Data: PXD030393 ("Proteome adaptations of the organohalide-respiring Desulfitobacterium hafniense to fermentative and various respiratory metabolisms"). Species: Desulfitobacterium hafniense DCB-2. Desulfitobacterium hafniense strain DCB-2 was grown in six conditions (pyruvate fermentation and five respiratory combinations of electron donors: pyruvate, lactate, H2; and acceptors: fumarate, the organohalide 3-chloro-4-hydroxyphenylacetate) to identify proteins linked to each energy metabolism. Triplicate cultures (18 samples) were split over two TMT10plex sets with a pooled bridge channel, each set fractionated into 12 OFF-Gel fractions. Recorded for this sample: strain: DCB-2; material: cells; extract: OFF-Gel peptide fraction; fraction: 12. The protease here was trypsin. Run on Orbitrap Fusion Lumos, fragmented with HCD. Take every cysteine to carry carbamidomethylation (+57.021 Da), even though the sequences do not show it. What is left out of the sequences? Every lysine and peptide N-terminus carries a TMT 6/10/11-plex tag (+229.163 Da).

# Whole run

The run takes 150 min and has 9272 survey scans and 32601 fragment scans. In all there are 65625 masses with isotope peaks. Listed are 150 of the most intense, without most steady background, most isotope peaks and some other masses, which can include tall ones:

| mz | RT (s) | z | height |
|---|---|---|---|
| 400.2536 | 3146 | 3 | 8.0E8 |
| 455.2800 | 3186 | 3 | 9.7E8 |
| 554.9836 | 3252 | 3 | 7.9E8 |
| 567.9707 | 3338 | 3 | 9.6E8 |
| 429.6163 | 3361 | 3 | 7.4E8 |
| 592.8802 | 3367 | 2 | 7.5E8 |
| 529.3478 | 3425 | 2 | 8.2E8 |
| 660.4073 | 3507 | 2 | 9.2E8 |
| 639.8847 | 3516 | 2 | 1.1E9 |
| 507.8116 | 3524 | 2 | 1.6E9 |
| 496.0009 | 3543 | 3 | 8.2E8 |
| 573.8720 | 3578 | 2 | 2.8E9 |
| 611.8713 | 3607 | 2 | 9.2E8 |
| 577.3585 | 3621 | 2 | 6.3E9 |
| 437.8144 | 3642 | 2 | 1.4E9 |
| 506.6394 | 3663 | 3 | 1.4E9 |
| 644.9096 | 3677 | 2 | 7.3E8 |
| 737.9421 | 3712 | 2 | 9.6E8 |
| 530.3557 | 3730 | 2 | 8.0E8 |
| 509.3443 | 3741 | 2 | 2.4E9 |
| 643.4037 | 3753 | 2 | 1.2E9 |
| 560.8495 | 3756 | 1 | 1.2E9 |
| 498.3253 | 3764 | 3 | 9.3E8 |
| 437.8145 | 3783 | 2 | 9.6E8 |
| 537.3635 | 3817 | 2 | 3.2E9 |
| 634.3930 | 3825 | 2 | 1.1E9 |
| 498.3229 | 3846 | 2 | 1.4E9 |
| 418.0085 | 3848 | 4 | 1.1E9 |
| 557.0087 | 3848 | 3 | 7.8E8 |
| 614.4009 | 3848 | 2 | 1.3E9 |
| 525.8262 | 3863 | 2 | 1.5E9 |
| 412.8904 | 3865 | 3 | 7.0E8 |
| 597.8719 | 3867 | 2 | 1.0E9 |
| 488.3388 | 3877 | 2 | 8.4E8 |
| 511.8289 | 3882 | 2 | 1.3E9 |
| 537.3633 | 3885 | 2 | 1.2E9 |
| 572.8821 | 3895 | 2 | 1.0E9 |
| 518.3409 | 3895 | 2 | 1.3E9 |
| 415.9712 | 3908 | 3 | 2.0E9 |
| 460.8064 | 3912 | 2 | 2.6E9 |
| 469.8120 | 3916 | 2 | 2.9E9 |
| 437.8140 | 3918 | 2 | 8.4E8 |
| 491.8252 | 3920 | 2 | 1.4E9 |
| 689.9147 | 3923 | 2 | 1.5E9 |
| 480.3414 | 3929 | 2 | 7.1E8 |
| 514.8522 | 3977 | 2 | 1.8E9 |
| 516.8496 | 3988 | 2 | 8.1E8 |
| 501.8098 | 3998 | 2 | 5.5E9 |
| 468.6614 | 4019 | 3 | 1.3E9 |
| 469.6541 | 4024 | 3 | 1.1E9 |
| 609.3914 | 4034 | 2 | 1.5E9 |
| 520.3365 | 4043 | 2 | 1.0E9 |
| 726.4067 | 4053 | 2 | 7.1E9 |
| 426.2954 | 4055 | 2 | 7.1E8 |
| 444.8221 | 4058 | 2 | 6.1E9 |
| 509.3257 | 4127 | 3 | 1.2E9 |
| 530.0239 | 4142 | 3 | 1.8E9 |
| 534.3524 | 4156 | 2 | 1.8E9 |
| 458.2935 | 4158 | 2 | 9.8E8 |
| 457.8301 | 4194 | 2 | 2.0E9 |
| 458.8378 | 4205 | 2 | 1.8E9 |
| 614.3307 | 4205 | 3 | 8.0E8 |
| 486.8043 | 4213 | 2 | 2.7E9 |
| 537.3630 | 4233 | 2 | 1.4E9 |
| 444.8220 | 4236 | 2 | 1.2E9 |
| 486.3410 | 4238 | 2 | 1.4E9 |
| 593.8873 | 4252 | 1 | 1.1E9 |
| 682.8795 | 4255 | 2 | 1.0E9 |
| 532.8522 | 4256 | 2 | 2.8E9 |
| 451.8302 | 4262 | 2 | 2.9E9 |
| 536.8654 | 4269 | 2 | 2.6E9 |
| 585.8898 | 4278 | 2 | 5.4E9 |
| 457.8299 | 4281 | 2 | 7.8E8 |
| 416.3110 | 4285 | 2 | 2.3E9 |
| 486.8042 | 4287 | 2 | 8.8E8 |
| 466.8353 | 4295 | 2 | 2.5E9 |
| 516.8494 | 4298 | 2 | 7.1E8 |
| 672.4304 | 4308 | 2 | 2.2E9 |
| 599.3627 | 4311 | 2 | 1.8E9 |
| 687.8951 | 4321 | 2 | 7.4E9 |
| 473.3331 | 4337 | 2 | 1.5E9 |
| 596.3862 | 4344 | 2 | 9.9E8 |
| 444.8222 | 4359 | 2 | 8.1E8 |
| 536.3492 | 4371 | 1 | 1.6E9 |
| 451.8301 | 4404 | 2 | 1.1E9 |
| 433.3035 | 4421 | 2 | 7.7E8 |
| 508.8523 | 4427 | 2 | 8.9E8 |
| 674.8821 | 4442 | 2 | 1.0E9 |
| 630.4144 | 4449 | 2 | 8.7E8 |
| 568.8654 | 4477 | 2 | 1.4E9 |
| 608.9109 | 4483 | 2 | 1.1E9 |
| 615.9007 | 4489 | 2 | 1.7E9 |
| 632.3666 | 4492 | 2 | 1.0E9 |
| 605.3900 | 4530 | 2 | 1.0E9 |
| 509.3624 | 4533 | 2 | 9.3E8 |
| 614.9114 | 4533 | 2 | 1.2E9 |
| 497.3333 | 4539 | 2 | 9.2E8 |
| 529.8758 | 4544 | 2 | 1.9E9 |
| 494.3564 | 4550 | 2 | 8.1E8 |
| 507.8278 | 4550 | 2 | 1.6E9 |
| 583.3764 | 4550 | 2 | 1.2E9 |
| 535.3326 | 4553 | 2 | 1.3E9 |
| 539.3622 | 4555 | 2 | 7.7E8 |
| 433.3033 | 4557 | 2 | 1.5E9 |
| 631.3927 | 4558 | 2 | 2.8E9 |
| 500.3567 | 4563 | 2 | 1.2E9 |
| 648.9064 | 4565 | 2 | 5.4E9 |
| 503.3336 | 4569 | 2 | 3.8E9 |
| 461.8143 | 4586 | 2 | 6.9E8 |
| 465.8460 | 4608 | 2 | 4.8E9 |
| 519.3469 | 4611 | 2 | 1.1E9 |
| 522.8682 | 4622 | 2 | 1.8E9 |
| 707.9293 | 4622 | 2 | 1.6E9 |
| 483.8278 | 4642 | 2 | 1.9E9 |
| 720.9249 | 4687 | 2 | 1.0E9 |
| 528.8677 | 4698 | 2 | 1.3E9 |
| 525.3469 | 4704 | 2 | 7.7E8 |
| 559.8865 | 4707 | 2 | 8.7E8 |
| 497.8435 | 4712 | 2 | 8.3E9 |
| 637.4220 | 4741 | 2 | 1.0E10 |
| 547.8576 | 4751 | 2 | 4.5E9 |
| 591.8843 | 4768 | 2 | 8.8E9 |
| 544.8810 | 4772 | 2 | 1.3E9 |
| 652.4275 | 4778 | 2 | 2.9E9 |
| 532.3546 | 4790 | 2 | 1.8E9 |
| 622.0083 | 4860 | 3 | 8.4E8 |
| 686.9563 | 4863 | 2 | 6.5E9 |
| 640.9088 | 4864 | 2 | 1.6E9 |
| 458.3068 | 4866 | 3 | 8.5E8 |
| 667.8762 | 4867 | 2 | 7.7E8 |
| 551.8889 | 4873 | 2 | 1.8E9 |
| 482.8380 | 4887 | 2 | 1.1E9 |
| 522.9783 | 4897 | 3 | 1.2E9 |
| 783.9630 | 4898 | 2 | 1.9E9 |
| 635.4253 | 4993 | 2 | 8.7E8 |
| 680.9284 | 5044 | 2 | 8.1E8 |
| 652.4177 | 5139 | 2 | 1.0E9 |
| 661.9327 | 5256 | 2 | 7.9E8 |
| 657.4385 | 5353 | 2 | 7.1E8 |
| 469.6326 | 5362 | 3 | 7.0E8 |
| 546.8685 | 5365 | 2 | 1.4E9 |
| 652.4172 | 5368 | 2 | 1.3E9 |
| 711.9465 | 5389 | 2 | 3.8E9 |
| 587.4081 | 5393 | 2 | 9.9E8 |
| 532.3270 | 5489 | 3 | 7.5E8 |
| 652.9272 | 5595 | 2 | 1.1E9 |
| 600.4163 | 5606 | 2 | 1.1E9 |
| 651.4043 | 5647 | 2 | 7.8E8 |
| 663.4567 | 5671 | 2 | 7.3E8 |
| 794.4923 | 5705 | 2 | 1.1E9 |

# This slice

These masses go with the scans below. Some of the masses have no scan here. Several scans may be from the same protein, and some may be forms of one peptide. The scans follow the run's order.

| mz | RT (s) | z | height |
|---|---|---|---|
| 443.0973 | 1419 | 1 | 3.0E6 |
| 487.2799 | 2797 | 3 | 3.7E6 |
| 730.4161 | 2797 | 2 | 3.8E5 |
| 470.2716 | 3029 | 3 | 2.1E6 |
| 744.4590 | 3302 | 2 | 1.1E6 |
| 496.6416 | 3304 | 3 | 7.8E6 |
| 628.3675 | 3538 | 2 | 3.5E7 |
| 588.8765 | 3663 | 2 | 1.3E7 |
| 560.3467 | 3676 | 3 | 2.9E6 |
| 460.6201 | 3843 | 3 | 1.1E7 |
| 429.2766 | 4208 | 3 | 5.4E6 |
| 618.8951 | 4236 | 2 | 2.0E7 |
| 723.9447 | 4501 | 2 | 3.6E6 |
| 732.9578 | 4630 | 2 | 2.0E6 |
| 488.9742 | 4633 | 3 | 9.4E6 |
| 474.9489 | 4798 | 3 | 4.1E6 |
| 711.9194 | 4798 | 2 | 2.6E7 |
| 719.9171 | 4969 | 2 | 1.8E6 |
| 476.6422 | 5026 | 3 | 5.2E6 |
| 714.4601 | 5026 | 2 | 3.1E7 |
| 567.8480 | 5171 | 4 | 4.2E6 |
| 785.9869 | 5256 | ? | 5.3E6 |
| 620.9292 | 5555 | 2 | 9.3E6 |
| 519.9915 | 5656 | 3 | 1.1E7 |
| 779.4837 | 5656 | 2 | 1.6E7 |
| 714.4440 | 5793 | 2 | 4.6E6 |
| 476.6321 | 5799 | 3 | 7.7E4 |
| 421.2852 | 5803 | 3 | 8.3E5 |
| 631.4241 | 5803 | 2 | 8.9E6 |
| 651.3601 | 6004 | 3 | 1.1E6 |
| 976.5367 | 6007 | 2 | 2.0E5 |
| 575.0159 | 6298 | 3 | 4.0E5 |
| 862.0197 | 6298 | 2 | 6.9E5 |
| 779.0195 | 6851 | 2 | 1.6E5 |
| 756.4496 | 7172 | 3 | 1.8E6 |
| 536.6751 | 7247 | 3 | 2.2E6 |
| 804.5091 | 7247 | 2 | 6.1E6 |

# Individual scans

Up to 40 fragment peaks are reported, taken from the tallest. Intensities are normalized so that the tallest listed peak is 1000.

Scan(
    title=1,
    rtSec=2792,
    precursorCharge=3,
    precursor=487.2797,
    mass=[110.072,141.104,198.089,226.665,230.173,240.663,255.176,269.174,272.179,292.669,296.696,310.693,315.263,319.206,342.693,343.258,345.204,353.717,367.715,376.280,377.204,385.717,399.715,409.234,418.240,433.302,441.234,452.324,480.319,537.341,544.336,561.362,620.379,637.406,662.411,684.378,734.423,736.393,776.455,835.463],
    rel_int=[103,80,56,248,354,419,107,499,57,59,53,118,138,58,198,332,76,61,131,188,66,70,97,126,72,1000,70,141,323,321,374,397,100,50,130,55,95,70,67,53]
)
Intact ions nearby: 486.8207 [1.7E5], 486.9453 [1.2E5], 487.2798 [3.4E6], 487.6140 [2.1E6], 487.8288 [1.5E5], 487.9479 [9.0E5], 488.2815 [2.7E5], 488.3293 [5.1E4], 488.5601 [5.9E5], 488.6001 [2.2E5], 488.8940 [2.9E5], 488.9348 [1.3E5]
Proposed peptide: LHGM(+15.99)NTQGK
Certainty: high
From: Sigma54 specific transcriptional regulator, Fis family (Dhaf_2964, B8FYR4)
Annotation: 376.280 -> y1, 433.302 -> y2, 561.362 -> y3, 662.411 -> y4, 776.455 -> y5, 343.258 -> b1, 480.319 -> b2, 240.663 -> b2^2+, 537.341 -> b3, 269.174 -> b3^2+, 684.378 -> b4, 342.693 -> b4^2+, 399.715 -> b5^2+, 544.336 -> y3-17, 620.379 -> b4-64, 734.423 -> b5-64, 441.234 -> b6-18^2+, 315.263 -> a1, 452.324 -> a2, 110.072 -> imm. H, 230.173 -> whole tag

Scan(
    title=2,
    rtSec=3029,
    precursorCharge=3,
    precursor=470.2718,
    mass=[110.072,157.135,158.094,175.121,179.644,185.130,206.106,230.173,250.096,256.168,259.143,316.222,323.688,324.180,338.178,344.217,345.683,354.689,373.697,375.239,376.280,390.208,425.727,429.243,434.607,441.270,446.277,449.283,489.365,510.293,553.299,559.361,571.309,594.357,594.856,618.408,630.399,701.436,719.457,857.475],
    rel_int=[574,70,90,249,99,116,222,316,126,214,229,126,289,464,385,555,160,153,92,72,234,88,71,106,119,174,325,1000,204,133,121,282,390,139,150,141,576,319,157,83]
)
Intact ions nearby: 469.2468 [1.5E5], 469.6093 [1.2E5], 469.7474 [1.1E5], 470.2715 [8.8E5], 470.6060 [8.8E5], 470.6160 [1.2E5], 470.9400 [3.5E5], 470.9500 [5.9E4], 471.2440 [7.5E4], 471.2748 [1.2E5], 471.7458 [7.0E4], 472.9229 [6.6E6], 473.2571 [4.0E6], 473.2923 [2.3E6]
Proposed peptide: NP(+15.99)NHAAIAVTR
Certainty: low
From: Protease HtpX homolog (htpX, B8G2E4), if the peptide is right
Annotation: 175.121 -> y1, 375.239 -> y3, 446.277 -> y4, 559.361 -> y5, 630.399 -> y6, 701.436 -> y7, 344.217 -> b1, 571.309 -> b3, 354.689 -> b4^2+, 390.208 -> b5^2+, 425.727 -> b6^2+, 158.094 -> y1-17, 259.143 -> y2-17, 553.299 -> b3-18, 345.683 -> b4-18^2+, 316.222 -> a1, 157.135 -> int. AI-28, 185.130 -> int. AI, 256.168 -> int. AAI, 110.072 -> imm. H, 230.173 -> whole tag

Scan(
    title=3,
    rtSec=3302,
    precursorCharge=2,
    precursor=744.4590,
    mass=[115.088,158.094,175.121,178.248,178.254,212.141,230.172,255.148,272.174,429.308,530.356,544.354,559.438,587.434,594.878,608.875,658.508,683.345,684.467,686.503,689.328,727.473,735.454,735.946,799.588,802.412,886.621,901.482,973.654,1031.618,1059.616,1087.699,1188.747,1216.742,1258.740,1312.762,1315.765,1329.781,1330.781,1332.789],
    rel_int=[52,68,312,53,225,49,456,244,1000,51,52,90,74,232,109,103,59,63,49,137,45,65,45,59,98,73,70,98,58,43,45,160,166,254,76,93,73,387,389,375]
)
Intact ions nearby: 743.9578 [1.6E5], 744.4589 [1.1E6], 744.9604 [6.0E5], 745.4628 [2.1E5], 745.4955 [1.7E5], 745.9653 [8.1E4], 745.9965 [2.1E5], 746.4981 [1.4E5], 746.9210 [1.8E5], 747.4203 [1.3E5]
Proposed peptide: KVLSSNEPR
Certainty: high
From: ATP-dependent endonuclease of the OLD family-like protein (Dhaf_4449, B8FVQ2)
Annotation: 175.121 -> y1, 272.174 -> y2, 689.328 -> y6, 802.412 -> y7, 901.482 -> y8, 587.434 -> b1, 686.503 -> b2, 799.588 -> b3, 886.621 -> b4, 973.654 -> b5, 1087.699 -> b6, 544.354 -> b6^2+, 1216.742 -> b7, 608.875 -> b7^2+, 158.094 -> y1-17, 255.148 -> y2-17, 559.438 -> a1, 658.508 -> a2, 1188.747 -> a7, 735.454 -> precursor-18^2+, 735.946 -> precursor-17^2+, 230.172 -> whole tag

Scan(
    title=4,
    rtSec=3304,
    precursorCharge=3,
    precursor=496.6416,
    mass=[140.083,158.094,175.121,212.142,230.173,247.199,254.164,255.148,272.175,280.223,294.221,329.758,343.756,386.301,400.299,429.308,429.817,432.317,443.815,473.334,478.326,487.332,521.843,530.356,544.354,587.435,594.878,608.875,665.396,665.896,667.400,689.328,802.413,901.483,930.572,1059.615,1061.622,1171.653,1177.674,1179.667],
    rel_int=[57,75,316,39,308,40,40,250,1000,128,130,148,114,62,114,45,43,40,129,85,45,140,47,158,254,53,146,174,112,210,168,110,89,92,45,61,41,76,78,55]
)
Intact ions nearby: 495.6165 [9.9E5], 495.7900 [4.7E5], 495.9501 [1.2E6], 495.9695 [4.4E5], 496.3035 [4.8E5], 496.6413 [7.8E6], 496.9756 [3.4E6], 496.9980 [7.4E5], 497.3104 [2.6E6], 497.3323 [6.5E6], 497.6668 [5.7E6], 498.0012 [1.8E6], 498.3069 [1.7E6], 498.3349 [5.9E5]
Same neutral mass as scan 3, at another charge and at about the same time. Recurring here: that scan's b1, b6^2+, b7^2+, y1, y2, y6, y7 and y8.
Proposed peptide: KVLSSNEPR
Certainty: high
From: ATP-dependent endonuclease of the OLD family-like protein (Dhaf_4449, B8FVQ2)
Annotation: 175.121 -> y1, 272.175 -> y2, 689.328 -> y6, 802.413 -> y7, 901.483 -> y8, 587.435 -> b1, 294.221 -> b1^2+, 343.756 -> b2^2+, 400.299 -> b3^2+, 443.815 -> b4^2+, 487.332 -> b5^2+, 544.354 -> b6^2+, 608.875 -> b7^2+, 158.094 -> y1-17, 254.164 -> y2-18, 255.148 -> y2-17, 478.326 -> b5-18^2+, 230.173 -> whole tag

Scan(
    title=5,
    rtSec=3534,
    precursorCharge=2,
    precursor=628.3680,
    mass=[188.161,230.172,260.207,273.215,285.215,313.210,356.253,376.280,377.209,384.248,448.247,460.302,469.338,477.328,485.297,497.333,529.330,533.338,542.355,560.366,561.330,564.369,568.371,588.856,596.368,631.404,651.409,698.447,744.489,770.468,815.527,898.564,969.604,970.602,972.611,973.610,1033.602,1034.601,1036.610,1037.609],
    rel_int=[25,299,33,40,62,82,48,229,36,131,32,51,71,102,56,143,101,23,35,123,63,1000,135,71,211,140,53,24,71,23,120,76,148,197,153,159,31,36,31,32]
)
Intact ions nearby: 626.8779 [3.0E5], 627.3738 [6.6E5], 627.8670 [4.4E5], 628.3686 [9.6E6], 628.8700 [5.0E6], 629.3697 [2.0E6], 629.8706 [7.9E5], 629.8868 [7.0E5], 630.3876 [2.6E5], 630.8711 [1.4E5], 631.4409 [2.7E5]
Proposed peptide: M(+15.99)ALAM(+15.99)TK
Certainty: fairly high
From: Protease HtpX homolog (htpX, B8G2E4)
Annotation: 376.280 -> y1, 477.328 -> y2, 377.209 -> b1, 448.247 -> b2, 561.330 -> b3, 460.302 -> y2-17, 560.366 -> y3-64, 631.404 -> y4-64, 744.489 -> y5-64, 815.527 -> y6-64, 384.248 -> b2-64, 497.333 -> b3-64, 568.371 -> b4-64, 533.338 -> a3, 596.368 -> precursor-64^2+, 230.172 -> whole tag

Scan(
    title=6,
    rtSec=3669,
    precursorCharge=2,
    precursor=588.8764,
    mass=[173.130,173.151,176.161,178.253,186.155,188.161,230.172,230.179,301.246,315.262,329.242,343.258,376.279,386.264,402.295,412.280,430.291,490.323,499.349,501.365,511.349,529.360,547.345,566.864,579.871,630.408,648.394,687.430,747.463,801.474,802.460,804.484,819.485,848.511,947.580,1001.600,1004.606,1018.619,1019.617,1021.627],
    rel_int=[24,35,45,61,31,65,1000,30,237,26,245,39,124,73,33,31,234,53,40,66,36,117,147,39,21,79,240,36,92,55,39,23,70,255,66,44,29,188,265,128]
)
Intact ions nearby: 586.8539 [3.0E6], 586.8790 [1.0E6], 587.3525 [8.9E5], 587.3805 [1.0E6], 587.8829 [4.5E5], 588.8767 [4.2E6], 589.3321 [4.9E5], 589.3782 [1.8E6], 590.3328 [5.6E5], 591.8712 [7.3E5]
Proposed peptide: VISASNK
Certainty: fairly high
From: Signal-transduction and transcriptional-control protein (DSY0781, Q24ZH2)
Annotation: 376.279 -> y1, 490.323 -> y2, 648.394 -> y4, 848.511 -> y6, 329.242 -> b1, 529.360 -> b3, 687.430 -> b5, 801.474 -> b6, 511.349 -> b3-18, 301.246 -> a1, 501.365 -> a3, 579.871 -> precursor-18^2+, 230.172 -> whole tag

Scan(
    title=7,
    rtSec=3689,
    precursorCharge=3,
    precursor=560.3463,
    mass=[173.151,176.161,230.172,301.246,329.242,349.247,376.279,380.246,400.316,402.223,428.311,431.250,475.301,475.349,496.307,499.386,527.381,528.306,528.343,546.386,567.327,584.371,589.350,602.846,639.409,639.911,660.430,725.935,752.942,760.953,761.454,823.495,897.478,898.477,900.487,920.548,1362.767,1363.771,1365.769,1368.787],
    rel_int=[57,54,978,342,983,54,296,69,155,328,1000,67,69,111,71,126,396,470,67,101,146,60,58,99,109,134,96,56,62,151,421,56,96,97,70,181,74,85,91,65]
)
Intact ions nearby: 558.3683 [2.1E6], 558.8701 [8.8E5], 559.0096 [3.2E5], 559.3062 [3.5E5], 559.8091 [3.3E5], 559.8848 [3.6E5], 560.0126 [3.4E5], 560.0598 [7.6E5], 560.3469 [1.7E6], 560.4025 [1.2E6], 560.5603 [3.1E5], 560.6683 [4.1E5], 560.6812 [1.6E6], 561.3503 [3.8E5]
Proposed peptide: GDKPYNAVK
Certainty: high
From: ATP-dependent endonuclease of the OLD family-like protein (Dhaf_4449, B8FVQ2)
Annotation: 376.279 -> y1, 475.349 -> y2, 546.386 -> y3, 660.430 -> y4, 823.495 -> y5, 920.548 -> y6, 639.409 -> y7^2+, 402.223 -> b2, 380.246 -> b3^2+, 567.327 -> b6^2+, 602.846 -> b7^2+, 230.172 -> whole tag, 639.911 -> y7^2+ isotope

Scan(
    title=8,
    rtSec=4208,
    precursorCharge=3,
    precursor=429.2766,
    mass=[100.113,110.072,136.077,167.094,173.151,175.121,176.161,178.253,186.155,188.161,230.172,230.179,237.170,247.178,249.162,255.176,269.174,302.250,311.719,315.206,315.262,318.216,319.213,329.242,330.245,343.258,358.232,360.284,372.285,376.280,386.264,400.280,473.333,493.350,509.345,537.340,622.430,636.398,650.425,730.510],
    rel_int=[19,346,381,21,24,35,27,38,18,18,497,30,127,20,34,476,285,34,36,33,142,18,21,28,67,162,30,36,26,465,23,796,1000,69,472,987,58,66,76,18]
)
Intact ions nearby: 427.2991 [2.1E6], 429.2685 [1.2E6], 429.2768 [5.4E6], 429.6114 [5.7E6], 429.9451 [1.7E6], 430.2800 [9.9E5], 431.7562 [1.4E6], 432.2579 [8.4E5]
Proposed peptide: IGHLYPK
Certainty: high
From: DUF1156 domain-containing protein (Dhaf_0638, B8FV57)
Annotation: 376.280 -> y1, 473.333 -> y2, 237.170 -> y2^2+, 636.398 -> y3, 343.258 -> b1, 400.280 -> b2, 537.340 -> b3, 269.174 -> b3^2+, 650.425 -> b4, 315.262 -> a1, 372.285 -> a2, 509.345 -> a3, 622.430 -> a4, 110.072 -> imm. H, 136.077 -> imm. Y, 230.172 -> whole tag

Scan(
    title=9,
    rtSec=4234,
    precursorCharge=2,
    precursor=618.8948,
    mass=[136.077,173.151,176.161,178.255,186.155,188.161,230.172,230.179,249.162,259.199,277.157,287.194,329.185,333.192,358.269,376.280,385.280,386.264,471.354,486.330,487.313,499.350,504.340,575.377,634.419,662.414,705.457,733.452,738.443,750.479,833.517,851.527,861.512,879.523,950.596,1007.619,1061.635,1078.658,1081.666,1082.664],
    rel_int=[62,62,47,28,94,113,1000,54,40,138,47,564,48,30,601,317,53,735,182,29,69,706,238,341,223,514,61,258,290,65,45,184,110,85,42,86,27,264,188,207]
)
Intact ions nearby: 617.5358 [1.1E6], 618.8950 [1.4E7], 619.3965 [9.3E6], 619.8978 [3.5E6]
Proposed peptide: GVLYAQK
Certainty: high
From: DUF1156 domain-containing protein (Dhaf_0638, B8FV57)
Annotation: 376.280 -> y1, 504.340 -> y2, 575.377 -> y3, 738.443 -> y4, 851.527 -> y5, 950.596 -> y6, 287.194 -> b1, 386.264 -> b2, 499.350 -> b3, 662.414 -> b4, 733.452 -> b5, 861.512 -> b6, 486.330 -> y2-18, 487.313 -> y2-17, 259.199 -> a1, 358.269 -> a2, 471.354 -> a3, 634.419 -> a4, 705.457 -> a5, 833.517 -> a6, 249.162 -> int. LY-28, 277.157 -> int. LY, 136.077 -> imm. Y, 230.172 -> whole tag

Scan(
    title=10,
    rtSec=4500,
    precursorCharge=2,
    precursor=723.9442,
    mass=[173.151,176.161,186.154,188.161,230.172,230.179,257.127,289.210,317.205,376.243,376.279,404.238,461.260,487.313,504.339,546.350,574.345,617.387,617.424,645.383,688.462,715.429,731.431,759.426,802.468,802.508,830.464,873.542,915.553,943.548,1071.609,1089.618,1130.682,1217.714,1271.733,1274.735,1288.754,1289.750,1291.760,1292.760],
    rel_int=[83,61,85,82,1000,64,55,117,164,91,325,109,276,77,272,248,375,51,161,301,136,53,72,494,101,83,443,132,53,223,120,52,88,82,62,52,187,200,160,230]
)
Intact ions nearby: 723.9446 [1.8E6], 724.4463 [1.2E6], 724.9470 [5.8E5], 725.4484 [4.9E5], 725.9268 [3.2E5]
Proposed peptide: SSGLANALQK
Certainty: high
From: Protease HtpX homolog (htpX, B8G2E4)
Annotation: 376.279 -> y1, 504.339 -> y2, 617.424 -> y3, 688.462 -> y4, 802.508 -> y5, 873.542 -> y6, 1130.682 -> y9, 317.205 -> b1, 404.238 -> b2, 461.260 -> b3, 574.345 -> b4, 645.383 -> b5, 759.426 -> b6, 830.464 -> b7, 943.548 -> b8, 1071.609 -> b9, 487.313 -> y2-17, 289.210 -> a1, 376.243 -> a2, 546.350 -> a4, 617.387 -> a5, 731.431 -> a6, 802.468 -> a7, 915.553 -> a8, 715.429 -> precursor-17^2+, 257.127 -> int. ANA, 230.172 -> whole tag

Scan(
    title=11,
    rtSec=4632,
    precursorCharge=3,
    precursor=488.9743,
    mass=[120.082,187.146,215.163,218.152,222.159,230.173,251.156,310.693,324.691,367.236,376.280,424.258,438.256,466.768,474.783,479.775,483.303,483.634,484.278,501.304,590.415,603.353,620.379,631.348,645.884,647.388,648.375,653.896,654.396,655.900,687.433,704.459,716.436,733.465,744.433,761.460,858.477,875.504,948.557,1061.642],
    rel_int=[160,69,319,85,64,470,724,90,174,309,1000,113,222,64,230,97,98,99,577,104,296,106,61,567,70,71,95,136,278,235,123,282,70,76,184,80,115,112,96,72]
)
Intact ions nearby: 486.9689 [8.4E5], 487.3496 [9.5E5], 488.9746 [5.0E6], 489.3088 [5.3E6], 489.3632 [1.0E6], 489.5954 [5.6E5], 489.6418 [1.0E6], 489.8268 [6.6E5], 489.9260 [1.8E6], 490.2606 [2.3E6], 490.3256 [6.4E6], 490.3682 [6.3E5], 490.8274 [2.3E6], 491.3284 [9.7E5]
Proposed peptide: RDFINTLK
Certainty: high
From: DUF1156 domain-containing protein (Dhaf_0638, B8FV57)
Annotation: 376.280 -> y1, 590.415 -> y3, 704.459 -> y4, 501.304 -> b2, 251.156 -> b2^2+, 648.375 -> b3, 324.691 -> b3^2+, 761.460 -> b4, 875.504 -> b5, 438.256 -> b5^2+, 687.433 -> y4-17, 1061.642 -> y7-18, 484.278 -> b2-17, 631.348 -> b3-17, 744.433 -> b4-17, 858.477 -> b5-17, 479.775 -> b6-18^2+, 620.379 -> a3, 733.465 -> a4, 483.303 -> precursor-17^3+, 120.082 -> imm. F, 230.173 -> whole tag, 483.634 -> precursor-17^3+ isotope

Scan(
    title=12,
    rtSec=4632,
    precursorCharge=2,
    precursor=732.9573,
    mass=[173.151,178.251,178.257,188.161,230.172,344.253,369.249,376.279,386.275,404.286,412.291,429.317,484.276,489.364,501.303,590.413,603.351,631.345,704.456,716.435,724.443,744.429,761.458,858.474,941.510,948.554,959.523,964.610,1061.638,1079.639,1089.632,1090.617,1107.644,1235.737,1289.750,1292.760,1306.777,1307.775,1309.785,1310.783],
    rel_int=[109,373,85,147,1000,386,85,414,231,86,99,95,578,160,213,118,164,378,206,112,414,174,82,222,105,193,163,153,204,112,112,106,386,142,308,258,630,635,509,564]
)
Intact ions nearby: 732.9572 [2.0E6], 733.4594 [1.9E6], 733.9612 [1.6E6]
Same neutral mass as scan 11, at another charge and at about the same time. Recurring here: scan 11's b2, b4, y1, y3 and y4.
Proposed peptide: RDFINTLK
Certainty: high
From: DUF1156 domain-containing protein (Dhaf_0638, B8FV57)
Annotation: 376.279 -> y1, 489.364 -> y2, 590.413 -> y3, 704.456 -> y4, 964.610 -> y6, 1079.639 -> y7, 386.275 -> b1, 501.303 -> b2, 761.458 -> b4, 1089.632 -> b7, 1061.638 -> y7-18, 484.276 -> b2-17, 631.345 -> b3-17, 744.429 -> b4-17, 858.474 -> b5-17, 959.523 -> b6-17, 724.443 -> precursor-17^2+, 230.172 -> whole tag

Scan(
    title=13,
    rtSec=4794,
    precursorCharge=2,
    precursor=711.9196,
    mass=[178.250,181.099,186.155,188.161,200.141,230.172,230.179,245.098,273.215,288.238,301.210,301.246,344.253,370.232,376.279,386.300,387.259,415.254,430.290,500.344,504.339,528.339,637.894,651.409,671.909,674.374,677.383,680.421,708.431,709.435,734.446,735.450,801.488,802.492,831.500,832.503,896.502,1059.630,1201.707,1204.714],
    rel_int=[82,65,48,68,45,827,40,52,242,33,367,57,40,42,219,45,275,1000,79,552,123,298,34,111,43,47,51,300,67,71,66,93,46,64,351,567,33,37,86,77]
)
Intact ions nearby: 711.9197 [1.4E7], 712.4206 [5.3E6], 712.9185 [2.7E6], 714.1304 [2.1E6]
Proposed peptide: ANIPM(+15.99)FQK
Certainty: high
From: ATP-dependent endonuclease of the OLD family-like protein (Dhaf_4449, B8FVQ2)
Annotation: 376.279 -> y1, 504.339 -> y2, 651.409 -> y3, 301.210 -> b1, 415.254 -> b2, 528.339 -> b3, 734.446 -> y4-64, 831.500 -> y5-64, 708.431 -> b5-64, 273.215 -> a1, 387.259 -> a2, 500.344 -> a3, 245.098 -> int. PM(+15.99), 230.172 -> whole tag

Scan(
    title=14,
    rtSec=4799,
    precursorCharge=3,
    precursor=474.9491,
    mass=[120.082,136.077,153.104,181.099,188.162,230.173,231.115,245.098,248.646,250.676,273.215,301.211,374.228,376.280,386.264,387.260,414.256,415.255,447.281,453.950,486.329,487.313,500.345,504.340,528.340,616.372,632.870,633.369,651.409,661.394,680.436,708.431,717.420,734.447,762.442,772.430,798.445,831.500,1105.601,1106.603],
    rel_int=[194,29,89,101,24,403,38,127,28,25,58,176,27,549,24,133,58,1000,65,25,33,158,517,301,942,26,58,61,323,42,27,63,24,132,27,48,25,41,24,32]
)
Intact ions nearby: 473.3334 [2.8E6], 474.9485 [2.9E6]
The same neutral mass as scan 13, at another charge and at about the same time. The peaks in common include that scan's b1, b2, b3, y1, y2 and y3.
Proposed peptide: ANIPM(+15.99)FQK
Certainty: high
From: ATP-dependent endonuclease of the OLD family-like protein (Dhaf_4449, B8FVQ2)
Annotation: 376.280 -> y1, 504.340 -> y2, 651.409 -> y3, 798.445 -> y4, 301.211 -> b1, 415.255 -> b2, 528.340 -> b3, 772.430 -> b5, 486.329 -> y2-18, 487.313 -> y2-17, 734.447 -> y4-64, 831.500 -> y5-64, 1105.601 -> y7-17, 708.431 -> b5-64, 273.215 -> a1, 387.260 -> a2, 500.345 -> a3, 245.098 -> int. PM(+15.99), 120.082 -> imm. F, 230.173 -> whole tag, 1106.603 -> y7-17 isotope

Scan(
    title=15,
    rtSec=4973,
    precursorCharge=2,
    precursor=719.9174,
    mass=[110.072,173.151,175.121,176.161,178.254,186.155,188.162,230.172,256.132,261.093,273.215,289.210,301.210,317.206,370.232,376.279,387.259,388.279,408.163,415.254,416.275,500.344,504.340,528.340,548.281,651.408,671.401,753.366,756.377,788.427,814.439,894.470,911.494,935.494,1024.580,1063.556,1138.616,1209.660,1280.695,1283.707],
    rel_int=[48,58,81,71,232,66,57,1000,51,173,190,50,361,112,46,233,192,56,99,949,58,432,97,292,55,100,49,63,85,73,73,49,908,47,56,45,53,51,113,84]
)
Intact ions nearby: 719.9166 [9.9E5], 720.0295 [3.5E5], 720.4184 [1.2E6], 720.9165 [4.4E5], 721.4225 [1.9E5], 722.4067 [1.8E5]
Compared with scan 14, this peptide measures about 15.99 Da heavier. The peaks in common include scan 14's b1, b2, b3, y1, y2 and y3. Shifted by that mass: that scan's b5 to 788.427, y4 to 814.439.
Proposed peptide: ANIPM(+31.99)FQK
Certainty: fairly high
From: ATP-dependent endonuclease of the OLD family-like protein (Dhaf_4449, B8FVQ2)
Annotation: 376.279 -> y1, 504.340 -> y2, 651.408 -> y3, 814.439 -> y4, 911.494 -> y5, 1024.580 -> y6, 1138.616 -> y7, 301.210 -> b1, 415.254 -> b2, 528.340 -> b3, 788.427 -> b5, 935.494 -> b6, 1063.556 -> b7, 894.470 -> y5-17, 273.215 -> a1, 387.259 -> a2, 500.344 -> a3, 261.093 -> int. PM(+31.99), 408.163 -> int. PM(+31.99)F, 230.172 -> whole tag

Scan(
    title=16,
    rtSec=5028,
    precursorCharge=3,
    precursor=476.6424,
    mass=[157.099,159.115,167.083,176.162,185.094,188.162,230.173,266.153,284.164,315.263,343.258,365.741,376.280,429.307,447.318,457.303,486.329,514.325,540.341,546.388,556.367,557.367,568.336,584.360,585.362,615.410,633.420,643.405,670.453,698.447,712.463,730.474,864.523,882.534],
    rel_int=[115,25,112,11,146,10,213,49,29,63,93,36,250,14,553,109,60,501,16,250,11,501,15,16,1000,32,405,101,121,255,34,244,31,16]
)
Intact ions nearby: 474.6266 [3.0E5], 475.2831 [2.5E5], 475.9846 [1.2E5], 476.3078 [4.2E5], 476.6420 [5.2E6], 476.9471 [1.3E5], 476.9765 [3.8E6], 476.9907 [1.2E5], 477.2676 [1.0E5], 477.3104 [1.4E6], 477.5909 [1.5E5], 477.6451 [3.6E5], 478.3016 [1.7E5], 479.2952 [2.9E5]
Proposed peptide: INGAIPSVAK
Certainty: high
From: Dihydropteroate synthase DHPS (Dhaf_1108, B8FZU4)
Annotation: 376.280 -> y1, 447.318 -> y2, 546.388 -> y3, 633.420 -> y4, 730.474 -> y5, 365.741 -> y5^2+, 343.258 -> b1, 457.303 -> b2, 514.325 -> b3, 585.362 -> b4, 698.447 -> b5, 882.534 -> b7, 615.410 -> y4-18, 712.463 -> y5-18, 568.336 -> b4-17, 864.523 -> b7-18, 315.263 -> a1, 429.307 -> a2, 486.329 -> a3, 557.367 -> a4, 670.453 -> a5, 157.099 -> int. PS-28, 167.083 -> int. PS-18, 185.094 -> int. PS, 266.153 -> int. PSV-18, 284.164 -> int. PSV, 230.173 -> whole tag

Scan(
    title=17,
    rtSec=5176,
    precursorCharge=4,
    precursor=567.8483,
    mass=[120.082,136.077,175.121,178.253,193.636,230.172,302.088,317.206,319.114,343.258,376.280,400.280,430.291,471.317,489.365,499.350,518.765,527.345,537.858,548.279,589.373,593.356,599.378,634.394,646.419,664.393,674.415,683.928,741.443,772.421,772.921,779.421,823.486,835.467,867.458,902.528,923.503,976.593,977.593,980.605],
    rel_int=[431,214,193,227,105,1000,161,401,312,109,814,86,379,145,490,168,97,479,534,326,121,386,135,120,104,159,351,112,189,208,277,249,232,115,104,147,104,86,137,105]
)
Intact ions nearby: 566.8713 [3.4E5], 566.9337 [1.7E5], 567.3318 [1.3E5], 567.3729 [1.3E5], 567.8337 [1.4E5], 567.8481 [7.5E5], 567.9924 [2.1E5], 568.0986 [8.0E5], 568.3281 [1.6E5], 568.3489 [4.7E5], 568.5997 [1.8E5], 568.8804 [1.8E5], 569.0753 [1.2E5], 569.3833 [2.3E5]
Proposed peptide: SPIFIDVSKPHTTIVR
Certainty: high
From: ATP-dependent endonuclease of the OLD family-like protein (Dhaf_4449, B8FVQ2)
Annotation: 175.121 -> y1, 589.373 -> y5, 823.486 -> y7, 634.394 -> y9^2+, 683.928 -> y10^2+, 741.443 -> y11^2+, 976.593 -> y15^2+, 317.206 -> b1, 527.345 -> b3, 674.415 -> b4, 902.528 -> b6, 499.350 -> a3, 646.419 -> a4, 120.082 -> imm. F, 230.172 -> whole tag

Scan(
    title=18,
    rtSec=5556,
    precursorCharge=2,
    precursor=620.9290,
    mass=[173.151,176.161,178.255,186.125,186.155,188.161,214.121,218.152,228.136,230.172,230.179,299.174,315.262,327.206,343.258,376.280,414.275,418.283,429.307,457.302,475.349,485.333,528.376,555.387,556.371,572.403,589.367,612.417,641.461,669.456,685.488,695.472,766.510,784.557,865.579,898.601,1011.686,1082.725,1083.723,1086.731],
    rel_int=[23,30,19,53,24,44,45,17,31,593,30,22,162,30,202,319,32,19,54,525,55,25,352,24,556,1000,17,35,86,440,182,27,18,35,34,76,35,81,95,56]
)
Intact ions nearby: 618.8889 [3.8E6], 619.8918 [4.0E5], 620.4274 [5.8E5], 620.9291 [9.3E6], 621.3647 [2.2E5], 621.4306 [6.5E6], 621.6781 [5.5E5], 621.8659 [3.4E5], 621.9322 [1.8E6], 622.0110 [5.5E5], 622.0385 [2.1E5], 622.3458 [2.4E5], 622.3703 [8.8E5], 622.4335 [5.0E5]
Proposed peptide: LNVIPVK
Certainty: high
From: Sigma54 specific transcriptional regulator, Fis family (Dhaf_2964, B8FYR4)
Annotation: 376.280 -> y1, 475.349 -> y2, 572.403 -> y3, 685.488 -> y4, 784.557 -> y5, 898.601 -> y6, 343.258 -> b1, 457.302 -> b2, 556.371 -> b3, 669.456 -> b4, 766.510 -> b5, 865.579 -> b6, 315.262 -> a1, 429.307 -> a2, 528.376 -> a3, 641.461 -> a4, 612.417 -> precursor-17^2+, 186.125 -> int. NV-28, 214.121 -> int. NV, 327.206 -> int. NVI, 230.172 -> whole tag

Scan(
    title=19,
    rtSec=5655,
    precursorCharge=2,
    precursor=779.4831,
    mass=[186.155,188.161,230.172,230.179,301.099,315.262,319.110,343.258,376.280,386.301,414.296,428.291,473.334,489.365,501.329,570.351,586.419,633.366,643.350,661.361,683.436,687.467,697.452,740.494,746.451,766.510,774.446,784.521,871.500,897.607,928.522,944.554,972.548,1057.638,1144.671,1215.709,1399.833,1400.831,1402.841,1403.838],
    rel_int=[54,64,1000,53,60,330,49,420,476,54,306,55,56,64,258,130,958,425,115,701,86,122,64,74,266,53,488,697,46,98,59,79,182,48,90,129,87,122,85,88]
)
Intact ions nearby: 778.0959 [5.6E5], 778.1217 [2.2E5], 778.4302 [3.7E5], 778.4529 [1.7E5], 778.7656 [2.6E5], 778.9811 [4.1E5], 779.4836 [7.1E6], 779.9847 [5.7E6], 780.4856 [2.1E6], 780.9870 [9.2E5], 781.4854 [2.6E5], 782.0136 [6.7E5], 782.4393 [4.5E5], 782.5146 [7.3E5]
Proposed peptide: IASCLPTPLK
Certainty: high
From: ATP-dependent endonuclease of the OLD family-like protein (Dhaf_4449, B8FVQ2)
Annotation: 376.280 -> y1, 489.365 -> y2, 586.419 -> y3, 687.467 -> y4, 784.521 -> y5, 897.607 -> y6, 1057.638 -> y7, 1144.671 -> y8, 1215.709 -> y9, 343.258 -> b1, 414.296 -> b2, 501.329 -> b3, 661.361 -> b4, 774.446 -> b5, 871.500 -> b6, 972.548 -> b7, 766.510 -> y5-18, 643.350 -> b4-18, 315.262 -> a1, 386.301 -> a2, 473.334 -> a3, 633.366 -> a4, 746.451 -> a5, 944.554 -> a7, 301.099 -> int. ASC-18, 319.110 -> int. ASC, 230.172 -> whole tag

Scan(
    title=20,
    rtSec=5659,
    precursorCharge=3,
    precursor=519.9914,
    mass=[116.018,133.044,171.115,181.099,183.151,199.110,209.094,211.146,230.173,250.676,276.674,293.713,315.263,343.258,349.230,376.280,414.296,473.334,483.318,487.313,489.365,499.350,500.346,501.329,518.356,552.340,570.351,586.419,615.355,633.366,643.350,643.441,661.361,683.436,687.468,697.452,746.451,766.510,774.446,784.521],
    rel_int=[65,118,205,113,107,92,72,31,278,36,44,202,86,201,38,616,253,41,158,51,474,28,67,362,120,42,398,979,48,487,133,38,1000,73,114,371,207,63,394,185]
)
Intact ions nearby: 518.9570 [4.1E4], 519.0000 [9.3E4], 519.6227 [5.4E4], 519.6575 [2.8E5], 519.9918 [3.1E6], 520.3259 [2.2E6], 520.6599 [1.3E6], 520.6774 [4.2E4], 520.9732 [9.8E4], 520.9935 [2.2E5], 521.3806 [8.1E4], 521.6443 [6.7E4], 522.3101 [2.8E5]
Same neutral mass as scan 19, at another charge and at about the same time. The peaks in common include scan 19's b3, b4, b5, y1, y2, y3, y4 and y5.
Proposed peptide: IASCLPTPLK
Certainty: high
From: ATP-dependent endonuclease of the OLD family-like protein (Dhaf_4449, B8FVQ2)
Annotation: 376.280 -> y1, 489.365 -> y2, 586.419 -> y3, 293.713 -> y3^2+, 687.468 -> y4, 784.521 -> y5, 343.258 -> b1, 414.296 -> b2, 501.329 -> b3, 661.361 -> b4, 774.446 -> b5, 766.510 -> y5-18, 483.318 -> b3-18, 643.350 -> b4-18, 315.263 -> a1, 473.334 -> a3, 633.366 -> a4, 746.451 -> a5, 171.115 -> int. PT-28, 181.099 -> int. PT-18, 183.151 -> int. LP-28, 199.110 -> int. PT, 211.146 -> int. LP, 133.044 -> imm. C(cam), 230.173 -> whole tag

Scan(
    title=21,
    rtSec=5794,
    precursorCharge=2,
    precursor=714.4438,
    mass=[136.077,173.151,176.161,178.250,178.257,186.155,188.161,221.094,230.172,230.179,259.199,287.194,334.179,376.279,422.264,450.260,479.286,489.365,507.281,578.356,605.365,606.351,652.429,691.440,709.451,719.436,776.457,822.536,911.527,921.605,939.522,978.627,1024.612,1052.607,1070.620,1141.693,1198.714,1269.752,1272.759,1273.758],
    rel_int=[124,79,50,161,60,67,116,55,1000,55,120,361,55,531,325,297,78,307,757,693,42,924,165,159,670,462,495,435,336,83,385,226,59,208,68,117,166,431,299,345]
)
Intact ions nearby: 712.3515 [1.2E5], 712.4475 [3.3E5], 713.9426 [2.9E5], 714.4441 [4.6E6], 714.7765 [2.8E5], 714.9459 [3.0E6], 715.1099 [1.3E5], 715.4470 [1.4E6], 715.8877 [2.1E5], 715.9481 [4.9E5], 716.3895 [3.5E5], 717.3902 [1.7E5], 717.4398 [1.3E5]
Proposed peptide: GYGVIGYLK
Certainty: high
From: GTP cyclohydrolase 1 type 2 homolog (Dhaf_4214, B8FTX9)
Annotation: 376.279 -> y1, 489.365 -> y2, 652.429 -> y3, 709.451 -> y4, 822.536 -> y5, 921.605 -> y6, 978.627 -> y7, 1141.693 -> y8, 287.194 -> b1, 450.260 -> b2, 507.281 -> b3, 606.351 -> b4, 719.436 -> b5, 776.457 -> b6, 939.522 -> b7, 1052.607 -> b8, 691.440 -> y4-18, 259.199 -> a1, 422.264 -> a2, 479.286 -> a3, 578.356 -> a4, 911.527 -> a7, 1024.612 -> a8, 221.094 -> int. YG, 334.179 -> int. IGY, 136.077 -> imm. Y, 230.172 -> whole tag

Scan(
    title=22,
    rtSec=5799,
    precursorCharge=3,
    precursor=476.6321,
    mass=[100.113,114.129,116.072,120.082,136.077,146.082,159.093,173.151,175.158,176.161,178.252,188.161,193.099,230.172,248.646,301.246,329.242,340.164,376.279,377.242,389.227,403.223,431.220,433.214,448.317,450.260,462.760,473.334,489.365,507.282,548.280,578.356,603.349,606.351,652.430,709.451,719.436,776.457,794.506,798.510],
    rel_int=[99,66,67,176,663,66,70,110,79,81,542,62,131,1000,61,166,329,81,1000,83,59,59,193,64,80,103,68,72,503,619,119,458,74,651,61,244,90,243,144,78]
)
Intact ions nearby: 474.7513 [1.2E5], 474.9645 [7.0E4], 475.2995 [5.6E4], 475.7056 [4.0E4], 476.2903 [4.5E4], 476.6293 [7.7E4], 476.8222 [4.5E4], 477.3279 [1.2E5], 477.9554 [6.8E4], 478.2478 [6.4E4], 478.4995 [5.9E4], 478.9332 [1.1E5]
The same neutral mass as scan 21, at another charge and at about the same time. The peaks in common include that scan's b3, b4, b5, b6, y1, y2, y3 and y4.
Proposed peptide: GYGVIGYLK
Certainty: high
From: GTP cyclohydrolase 1 type 2 homolog (Dhaf_4214, B8FTX9)
Annotation: 376.279 -> y1, 489.365 -> y2, 652.430 -> y3, 709.451 -> y4, 450.260 -> b2, 507.282 -> b3, 606.351 -> b4, 719.436 -> b5, 776.457 -> b6, 578.356 -> a4, 136.077 -> imm. Y, 230.172 -> whole tag

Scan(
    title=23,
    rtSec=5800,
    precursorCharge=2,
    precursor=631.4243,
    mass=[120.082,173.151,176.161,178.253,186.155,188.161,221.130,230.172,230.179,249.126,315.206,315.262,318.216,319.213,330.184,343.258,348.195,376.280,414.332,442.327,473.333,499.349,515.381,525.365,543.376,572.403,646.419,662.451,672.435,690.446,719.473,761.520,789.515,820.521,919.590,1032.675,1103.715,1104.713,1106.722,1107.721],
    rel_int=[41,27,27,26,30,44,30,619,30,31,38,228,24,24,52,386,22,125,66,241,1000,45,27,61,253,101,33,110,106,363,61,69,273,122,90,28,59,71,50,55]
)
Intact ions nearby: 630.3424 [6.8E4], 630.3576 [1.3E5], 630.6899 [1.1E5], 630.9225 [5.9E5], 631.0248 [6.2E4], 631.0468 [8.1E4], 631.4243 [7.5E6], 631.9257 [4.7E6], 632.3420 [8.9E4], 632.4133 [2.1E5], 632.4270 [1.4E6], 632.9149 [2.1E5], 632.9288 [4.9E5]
Proposed peptide: LVTFVPK
Certainty: high
From: GTP cyclohydrolase 1 type 2 homolog (Dhaf_4214, B8FTX9)
Annotation: 376.280 -> y1, 473.333 -> y2, 572.403 -> y3, 719.473 -> y4, 820.521 -> y5, 919.590 -> y6, 343.258 -> b1, 442.327 -> b2, 543.376 -> b3, 690.446 -> b4, 789.515 -> b5, 525.365 -> b3-18, 672.435 -> b4-18, 315.262 -> a1, 414.332 -> a2, 515.381 -> a3, 662.451 -> a4, 761.520 -> a5, 221.130 -> int. TF-28, 249.126 -> int. TF, 330.184 -> int. VTF-18, 348.195 -> int. VTF, 120.082 -> imm. F, 230.172 -> whole tag

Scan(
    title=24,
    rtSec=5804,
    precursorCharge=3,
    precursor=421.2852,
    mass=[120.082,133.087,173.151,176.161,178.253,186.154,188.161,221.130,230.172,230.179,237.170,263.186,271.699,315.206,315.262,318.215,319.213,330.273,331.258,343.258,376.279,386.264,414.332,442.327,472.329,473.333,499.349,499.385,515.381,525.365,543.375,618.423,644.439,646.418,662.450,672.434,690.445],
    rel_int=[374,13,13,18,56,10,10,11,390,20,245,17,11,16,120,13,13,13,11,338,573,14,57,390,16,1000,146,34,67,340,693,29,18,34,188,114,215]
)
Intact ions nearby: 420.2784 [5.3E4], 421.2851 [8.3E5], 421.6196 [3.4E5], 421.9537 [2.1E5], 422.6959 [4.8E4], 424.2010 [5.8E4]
Same neutral mass as scan 23, at another charge and at about the same time. Recurring here: scan 23's b1, b2, b3, b4, y1 and y2.
Proposed peptide: LVTFVPK
Certainty: high
From: GTP cyclohydrolase 1 type 2 homolog (Dhaf_4214, B8FTX9)
Annotation: 376.279 -> y1, 473.333 -> y2, 237.170 -> y2^2+, 343.258 -> b1, 442.327 -> b2, 543.375 -> b3, 690.445 -> b4, 525.365 -> b3-18, 672.434 -> b4-18, 315.262 -> a1, 414.332 -> a2, 515.381 -> a3, 662.450 -> a4, 120.082 -> imm. F, 230.172 -> whole tag

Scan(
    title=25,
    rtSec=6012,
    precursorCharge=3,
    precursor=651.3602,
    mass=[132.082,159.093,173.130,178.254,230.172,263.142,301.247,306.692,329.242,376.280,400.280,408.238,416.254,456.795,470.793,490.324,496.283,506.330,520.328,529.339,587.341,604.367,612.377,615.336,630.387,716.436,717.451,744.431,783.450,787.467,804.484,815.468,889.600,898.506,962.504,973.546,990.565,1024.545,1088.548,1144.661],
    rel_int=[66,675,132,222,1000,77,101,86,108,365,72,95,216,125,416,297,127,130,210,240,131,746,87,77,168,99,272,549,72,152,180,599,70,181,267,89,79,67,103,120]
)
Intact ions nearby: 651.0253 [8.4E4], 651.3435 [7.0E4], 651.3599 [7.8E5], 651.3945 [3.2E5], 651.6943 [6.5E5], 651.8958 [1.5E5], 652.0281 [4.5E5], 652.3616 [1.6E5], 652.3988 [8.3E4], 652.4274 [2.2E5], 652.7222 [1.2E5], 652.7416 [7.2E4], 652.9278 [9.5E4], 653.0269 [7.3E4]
Proposed peptide: WITNAM(+15.99)WSINNK
Certainty: high
From: ATP-dependent endonuclease of the OLD family-like protein (Dhaf_4449, B8FVQ2)
Annotation: 376.280 -> y1, 490.324 -> y2, 604.367 -> y3, 717.451 -> y4, 804.484 -> y5, 990.565 -> y6, 416.254 -> b1, 529.339 -> b2, 630.387 -> b3, 744.431 -> b4, 815.468 -> b5, 962.504 -> b6, 587.341 -> y3-17, 973.546 -> y6-17, 612.377 -> b3-18, 898.506 -> b6-64, 716.436 -> a4, 159.093 -> imm. W, 230.172 -> whole tag

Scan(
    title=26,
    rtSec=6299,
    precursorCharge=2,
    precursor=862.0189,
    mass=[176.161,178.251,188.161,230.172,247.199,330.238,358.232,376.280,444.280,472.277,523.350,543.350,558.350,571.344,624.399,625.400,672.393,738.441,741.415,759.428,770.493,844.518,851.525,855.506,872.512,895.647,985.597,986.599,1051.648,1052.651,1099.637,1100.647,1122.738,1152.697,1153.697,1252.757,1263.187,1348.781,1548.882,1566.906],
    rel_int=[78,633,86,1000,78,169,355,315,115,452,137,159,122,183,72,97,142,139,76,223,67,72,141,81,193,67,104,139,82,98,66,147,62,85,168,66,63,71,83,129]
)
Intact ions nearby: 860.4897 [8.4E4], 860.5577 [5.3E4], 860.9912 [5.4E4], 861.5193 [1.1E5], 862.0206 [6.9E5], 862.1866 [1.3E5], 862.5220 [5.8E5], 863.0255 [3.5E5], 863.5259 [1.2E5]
Proposed peptide: QNVTSLLNTFK
Certainty: high
From: Transcriptional regulator, Crp/Fnr family (Dhaf_3158, B8G1C8)
Annotation: 376.280 -> y1, 523.350 -> y2, 624.399 -> y3, 738.441 -> y4, 851.525 -> y5, 1051.648 -> y7, 1152.697 -> y8, 358.232 -> b1, 472.277 -> b2, 571.344 -> b3, 672.393 -> b4, 759.428 -> b5, 872.512 -> b6, 985.597 -> b7, 1099.637 -> b8, 1348.781 -> y10-17, 741.415 -> b5-18, 330.238 -> a1, 444.280 -> a2, 543.350 -> a3, 844.518 -> a6, 230.172 -> whole tag, 1052.651 -> y7 isotope

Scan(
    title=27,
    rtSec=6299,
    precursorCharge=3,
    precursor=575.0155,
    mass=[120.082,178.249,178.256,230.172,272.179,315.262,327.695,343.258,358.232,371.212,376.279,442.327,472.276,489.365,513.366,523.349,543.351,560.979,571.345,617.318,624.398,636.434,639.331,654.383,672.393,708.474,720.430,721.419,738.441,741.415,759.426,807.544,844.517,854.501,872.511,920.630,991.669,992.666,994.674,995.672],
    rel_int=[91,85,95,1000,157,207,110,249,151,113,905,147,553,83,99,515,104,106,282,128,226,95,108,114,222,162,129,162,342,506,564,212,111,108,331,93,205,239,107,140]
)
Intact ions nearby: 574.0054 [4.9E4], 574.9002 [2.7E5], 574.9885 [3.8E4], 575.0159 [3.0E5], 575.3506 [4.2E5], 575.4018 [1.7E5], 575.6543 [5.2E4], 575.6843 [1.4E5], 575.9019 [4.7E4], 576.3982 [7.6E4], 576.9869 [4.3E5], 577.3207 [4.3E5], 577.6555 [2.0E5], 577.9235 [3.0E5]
Same neutral mass as scan 26, in a different charge state and at about the same time. Shared peaks include scan 26's b3, b4, b5, b6, y1, y2, y3 and y4.
Proposed peptide: QNVTSLLNTFK
Certainty: high
From: Transcriptional regulator, Crp/Fnr family (Dhaf_3158, B8G1C8)
Annotation: 376.279 -> y1, 523.349 -> y2, 624.398 -> y3, 738.441 -> y4, 358.232 -> b1, 472.276 -> b2, 571.345 -> b3, 672.393 -> b4, 759.426 -> b5, 872.511 -> b6, 720.430 -> y4-18, 721.419 -> y4-17, 654.383 -> b4-18, 741.415 -> b5-18, 854.501 -> b6-18, 543.351 -> a3, 844.517 -> a6, 120.082 -> imm. F, 230.172 -> whole tag

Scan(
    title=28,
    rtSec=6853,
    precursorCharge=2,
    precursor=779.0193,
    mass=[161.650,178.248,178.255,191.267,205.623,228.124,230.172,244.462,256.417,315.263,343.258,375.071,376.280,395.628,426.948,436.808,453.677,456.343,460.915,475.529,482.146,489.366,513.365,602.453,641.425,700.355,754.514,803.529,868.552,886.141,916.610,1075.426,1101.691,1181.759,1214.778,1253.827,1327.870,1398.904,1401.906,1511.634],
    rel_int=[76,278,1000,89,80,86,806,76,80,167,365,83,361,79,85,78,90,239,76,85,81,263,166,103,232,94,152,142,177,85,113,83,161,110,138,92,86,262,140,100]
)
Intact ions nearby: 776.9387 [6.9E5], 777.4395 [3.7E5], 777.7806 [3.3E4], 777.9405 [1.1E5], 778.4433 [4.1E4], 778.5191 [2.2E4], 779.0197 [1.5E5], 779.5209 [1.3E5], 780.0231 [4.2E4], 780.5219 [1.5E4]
Proposed peptide: ILGQINSLLK
Certainty: high
From: Sigma54 specific transcriptional regulator, Fis family (Dhaf_2964, B8FYR4)
Annotation: 376.280 -> y1, 489.366 -> y2, 602.453 -> y3, 803.529 -> y5, 916.610 -> y6, 1101.691 -> y8, 1214.778 -> y9, 343.258 -> b1, 456.343 -> b2, 513.365 -> b3, 641.425 -> b4, 754.514 -> b5, 868.552 -> b6, 1181.759 -> b9, 315.263 -> a1, 230.172 -> whole tag

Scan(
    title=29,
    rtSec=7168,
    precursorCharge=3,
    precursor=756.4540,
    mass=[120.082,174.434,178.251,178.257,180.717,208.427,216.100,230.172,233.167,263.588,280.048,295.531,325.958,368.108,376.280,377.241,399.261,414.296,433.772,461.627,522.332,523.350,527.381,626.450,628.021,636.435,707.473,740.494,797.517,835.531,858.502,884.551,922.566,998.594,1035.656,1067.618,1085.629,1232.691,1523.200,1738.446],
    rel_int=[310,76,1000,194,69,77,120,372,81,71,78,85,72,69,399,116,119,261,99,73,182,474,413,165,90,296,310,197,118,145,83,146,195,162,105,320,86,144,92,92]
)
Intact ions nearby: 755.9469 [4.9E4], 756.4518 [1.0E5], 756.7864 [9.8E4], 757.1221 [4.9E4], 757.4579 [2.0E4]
Proposed peptide: IAIVNGSGGSFISQALFK
Certainty: high
From: GTP cyclohydrolase 1 type 2 homolog (Dhaf_4214, B8FTX9)
Annotation: 376.280 -> y1, 523.350 -> y2, 636.435 -> y3, 707.473 -> y4, 835.531 -> y5, 922.566 -> y6, 1035.656 -> y7, 414.296 -> b2, 527.381 -> b3, 626.450 -> b4, 740.494 -> b5, 797.517 -> b6, 884.551 -> b7, 998.594 -> b9, 1085.629 -> b10, 1232.691 -> b11, 1067.618 -> b10-18, 216.100 -> int. SQ, 120.082 -> imm. F, 230.172 -> whole tag

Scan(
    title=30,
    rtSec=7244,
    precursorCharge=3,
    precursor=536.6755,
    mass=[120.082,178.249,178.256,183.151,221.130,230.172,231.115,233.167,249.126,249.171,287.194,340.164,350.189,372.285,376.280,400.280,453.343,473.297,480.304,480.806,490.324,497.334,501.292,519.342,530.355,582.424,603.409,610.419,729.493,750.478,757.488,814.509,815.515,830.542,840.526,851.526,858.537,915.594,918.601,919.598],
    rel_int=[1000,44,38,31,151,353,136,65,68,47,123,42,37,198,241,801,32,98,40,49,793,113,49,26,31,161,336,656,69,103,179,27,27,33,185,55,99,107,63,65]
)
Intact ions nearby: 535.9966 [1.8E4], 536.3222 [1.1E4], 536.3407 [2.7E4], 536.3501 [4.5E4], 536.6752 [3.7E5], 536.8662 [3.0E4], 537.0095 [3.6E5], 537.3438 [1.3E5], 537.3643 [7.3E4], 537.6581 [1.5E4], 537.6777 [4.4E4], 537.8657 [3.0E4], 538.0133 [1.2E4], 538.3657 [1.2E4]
Proposed peptide: GIPIFTFINK
Certainty: high
From: Peptide chain release factor 3 (prfC, B8G1M0)
Annotation: 376.280 -> y1, 490.324 -> y2, 603.409 -> y3, 750.478 -> y4, 851.526 -> y5, 287.194 -> b1, 400.280 -> b2, 497.334 -> b3, 610.419 -> b4, 757.488 -> b5, 858.537 -> b6, 473.297 -> y2-17, 840.526 -> b6-18, 372.285 -> a2, 582.424 -> a4, 729.493 -> a5, 830.542 -> a6, 221.130 -> int. FT-28, 231.115 -> int. FT-18, 249.126 -> int. FT, 120.082 -> imm. F, 230.172 -> whole tag

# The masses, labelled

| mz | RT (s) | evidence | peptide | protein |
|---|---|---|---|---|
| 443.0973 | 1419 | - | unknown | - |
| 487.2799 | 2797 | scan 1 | LHGM(+15.99)NTQGK | Sigma54 specific transcriptional regulator, Fis family (B8FYR4) |
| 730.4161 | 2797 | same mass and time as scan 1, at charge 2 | LHGM(+15.99)NTQGK | Sigma54 specific transcriptional regulator, Fis family (B8FYR4) |
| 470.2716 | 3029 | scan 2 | NP(+15.99)NHAAIAVTR (uncertain) | htpX, if the peptide is right |
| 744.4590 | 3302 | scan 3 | KVLSSNEPR | ATP-dependent endonuclease of the OLD family-like protein (B8FVQ2) |
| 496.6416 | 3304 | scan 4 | KVLSSNEPR | ATP-dependent endonuclease of the OLD family-like protein (B8FVQ2) |
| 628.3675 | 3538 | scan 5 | M(+15.99)ALAM(+15.99)TK | htpX |
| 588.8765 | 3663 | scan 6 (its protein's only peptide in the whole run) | VISASNK | Signal-transduction and transcriptional-control protein (Q24ZH2) (rests on one peptide) |
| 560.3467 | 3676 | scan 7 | GDKPYNAVK | ATP-dependent endonuclease of the OLD family-like protein (B8FVQ2) |
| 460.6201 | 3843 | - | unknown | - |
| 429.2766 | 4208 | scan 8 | IGHLYPK | DUF1156 domain-containing protein (B8FV57) |
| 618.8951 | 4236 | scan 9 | GVLYAQK | DUF1156 domain-containing protein (B8FV57) |
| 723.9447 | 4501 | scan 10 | SSGLANALQK | htpX |
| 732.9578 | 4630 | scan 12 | RDFINTLK | DUF1156 domain-containing protein (B8FV57) |
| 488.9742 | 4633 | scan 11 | RDFINTLK | DUF1156 domain-containing protein (B8FV57) |
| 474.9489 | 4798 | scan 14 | ANIPM(+15.99)FQK | ATP-dependent endonuclease of the OLD family-like protein (B8FVQ2) |
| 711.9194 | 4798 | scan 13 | ANIPM(+15.99)FQK | ATP-dependent endonuclease of the OLD family-like protein (B8FVQ2) |
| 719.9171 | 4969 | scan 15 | ANIPM(+31.99)FQK | ATP-dependent endonuclease of the OLD family-like protein (B8FVQ2) |
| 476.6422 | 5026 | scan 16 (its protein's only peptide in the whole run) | INGAIPSVAK | Dihydropteroate synthase DHPS (B8FZU4) (rests on one peptide) |
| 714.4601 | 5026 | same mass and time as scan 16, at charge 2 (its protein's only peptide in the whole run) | INGAIPSVAK | Dihydropteroate synthase DHPS (B8FZU4) (rests on one peptide) |
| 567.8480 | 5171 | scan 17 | SPIFIDVSKPHTTIVR | ATP-dependent endonuclease of the OLD family-like protein (B8FVQ2) |
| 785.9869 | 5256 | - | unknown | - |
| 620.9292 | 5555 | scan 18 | LNVIPVK | Sigma54 specific transcriptional regulator, Fis family (B8FYR4) |
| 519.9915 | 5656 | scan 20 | IASCLPTPLK | ATP-dependent endonuclease of the OLD family-like protein (B8FVQ2) |
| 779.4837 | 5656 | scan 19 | IASCLPTPLK | ATP-dependent endonuclease of the OLD family-like protein (B8FVQ2) |
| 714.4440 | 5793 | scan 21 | GYGVIGYLK | GTP cyclohydrolase 1 type 2 homolog (B8FTX9) |
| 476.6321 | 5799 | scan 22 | GYGVIGYLK | GTP cyclohydrolase 1 type 2 homolog (B8FTX9) |
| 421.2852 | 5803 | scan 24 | LVTFVPK | GTP cyclohydrolase 1 type 2 homolog (B8FTX9) |
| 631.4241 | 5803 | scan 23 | LVTFVPK | GTP cyclohydrolase 1 type 2 homolog (B8FTX9) |
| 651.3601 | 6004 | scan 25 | WITNAM(+15.99)WSINNK | ATP-dependent endonuclease of the OLD family-like protein (B8FVQ2) |
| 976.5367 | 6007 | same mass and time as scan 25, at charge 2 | WITNAM(+15.99)WSINNK | ATP-dependent endonuclease of the OLD family-like protein (B8FVQ2) |
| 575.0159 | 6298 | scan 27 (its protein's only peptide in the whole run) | QNVTSLLNTFK | Transcriptional regulator, Crp/Fnr family (B8G1C8) (rests on one peptide) |
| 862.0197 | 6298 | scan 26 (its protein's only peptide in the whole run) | QNVTSLLNTFK | Transcriptional regulator, Crp/Fnr family (B8G1C8) (rests on one peptide) |
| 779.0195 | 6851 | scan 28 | ILGQINSLLK | Sigma54 specific transcriptional regulator, Fis family (B8FYR4) |
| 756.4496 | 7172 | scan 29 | IAIVNGSGGSFISQALFK | GTP cyclohydrolase 1 type 2 homolog (B8FTX9) |
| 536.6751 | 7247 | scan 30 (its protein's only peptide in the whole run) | GIPIFTFINK | prfC (rests on one peptide) |
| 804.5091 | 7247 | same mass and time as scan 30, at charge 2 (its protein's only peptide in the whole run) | GIPIFTFINK | prfC (rests on one peptide) |

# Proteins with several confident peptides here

- Scans 1, 18 and 28: 3 peptides of Sigma54 specific transcriptional regulator, Fis family (Dhaf_2964, B8FYR4). These scans cover residues 226-235, 430-436 and 559-567 of its 590 residues.
- Scans 3, 4, 7, 13, 14, 15, 17, 19, 20 and 25: 6 peptides of ATP-dependent endonuclease of the OLD family-like protein (Dhaf_4449, B8FVQ2). These scans cover residues 137-146, 284-292, 332-347, 423-430, 456-467 and 498-506 of its 564 residues.
- Scans 5 and 10: 2 peptides of Protease HtpX homolog (htpX, B8G2E4). These scans cover residues 55-61 and 223-232 of its 285 residues. Scan 2 may belong here too.
- Scans 8, 9, 11 and 12: 3 peptides of DUF1156 domain-containing protein (Dhaf_0638, B8FV57). These scans cover residues 206-212, 670-677 and 789-795 of its 906 residues.
- Scans 21, 22, 23, 24 and 29: 3 peptides of GTP cyclohydrolase 1 type 2 homolog (Dhaf_4214, B8FTX9). These scans cover residues 138-144, 249-257 and 300-317 of its 388 residues.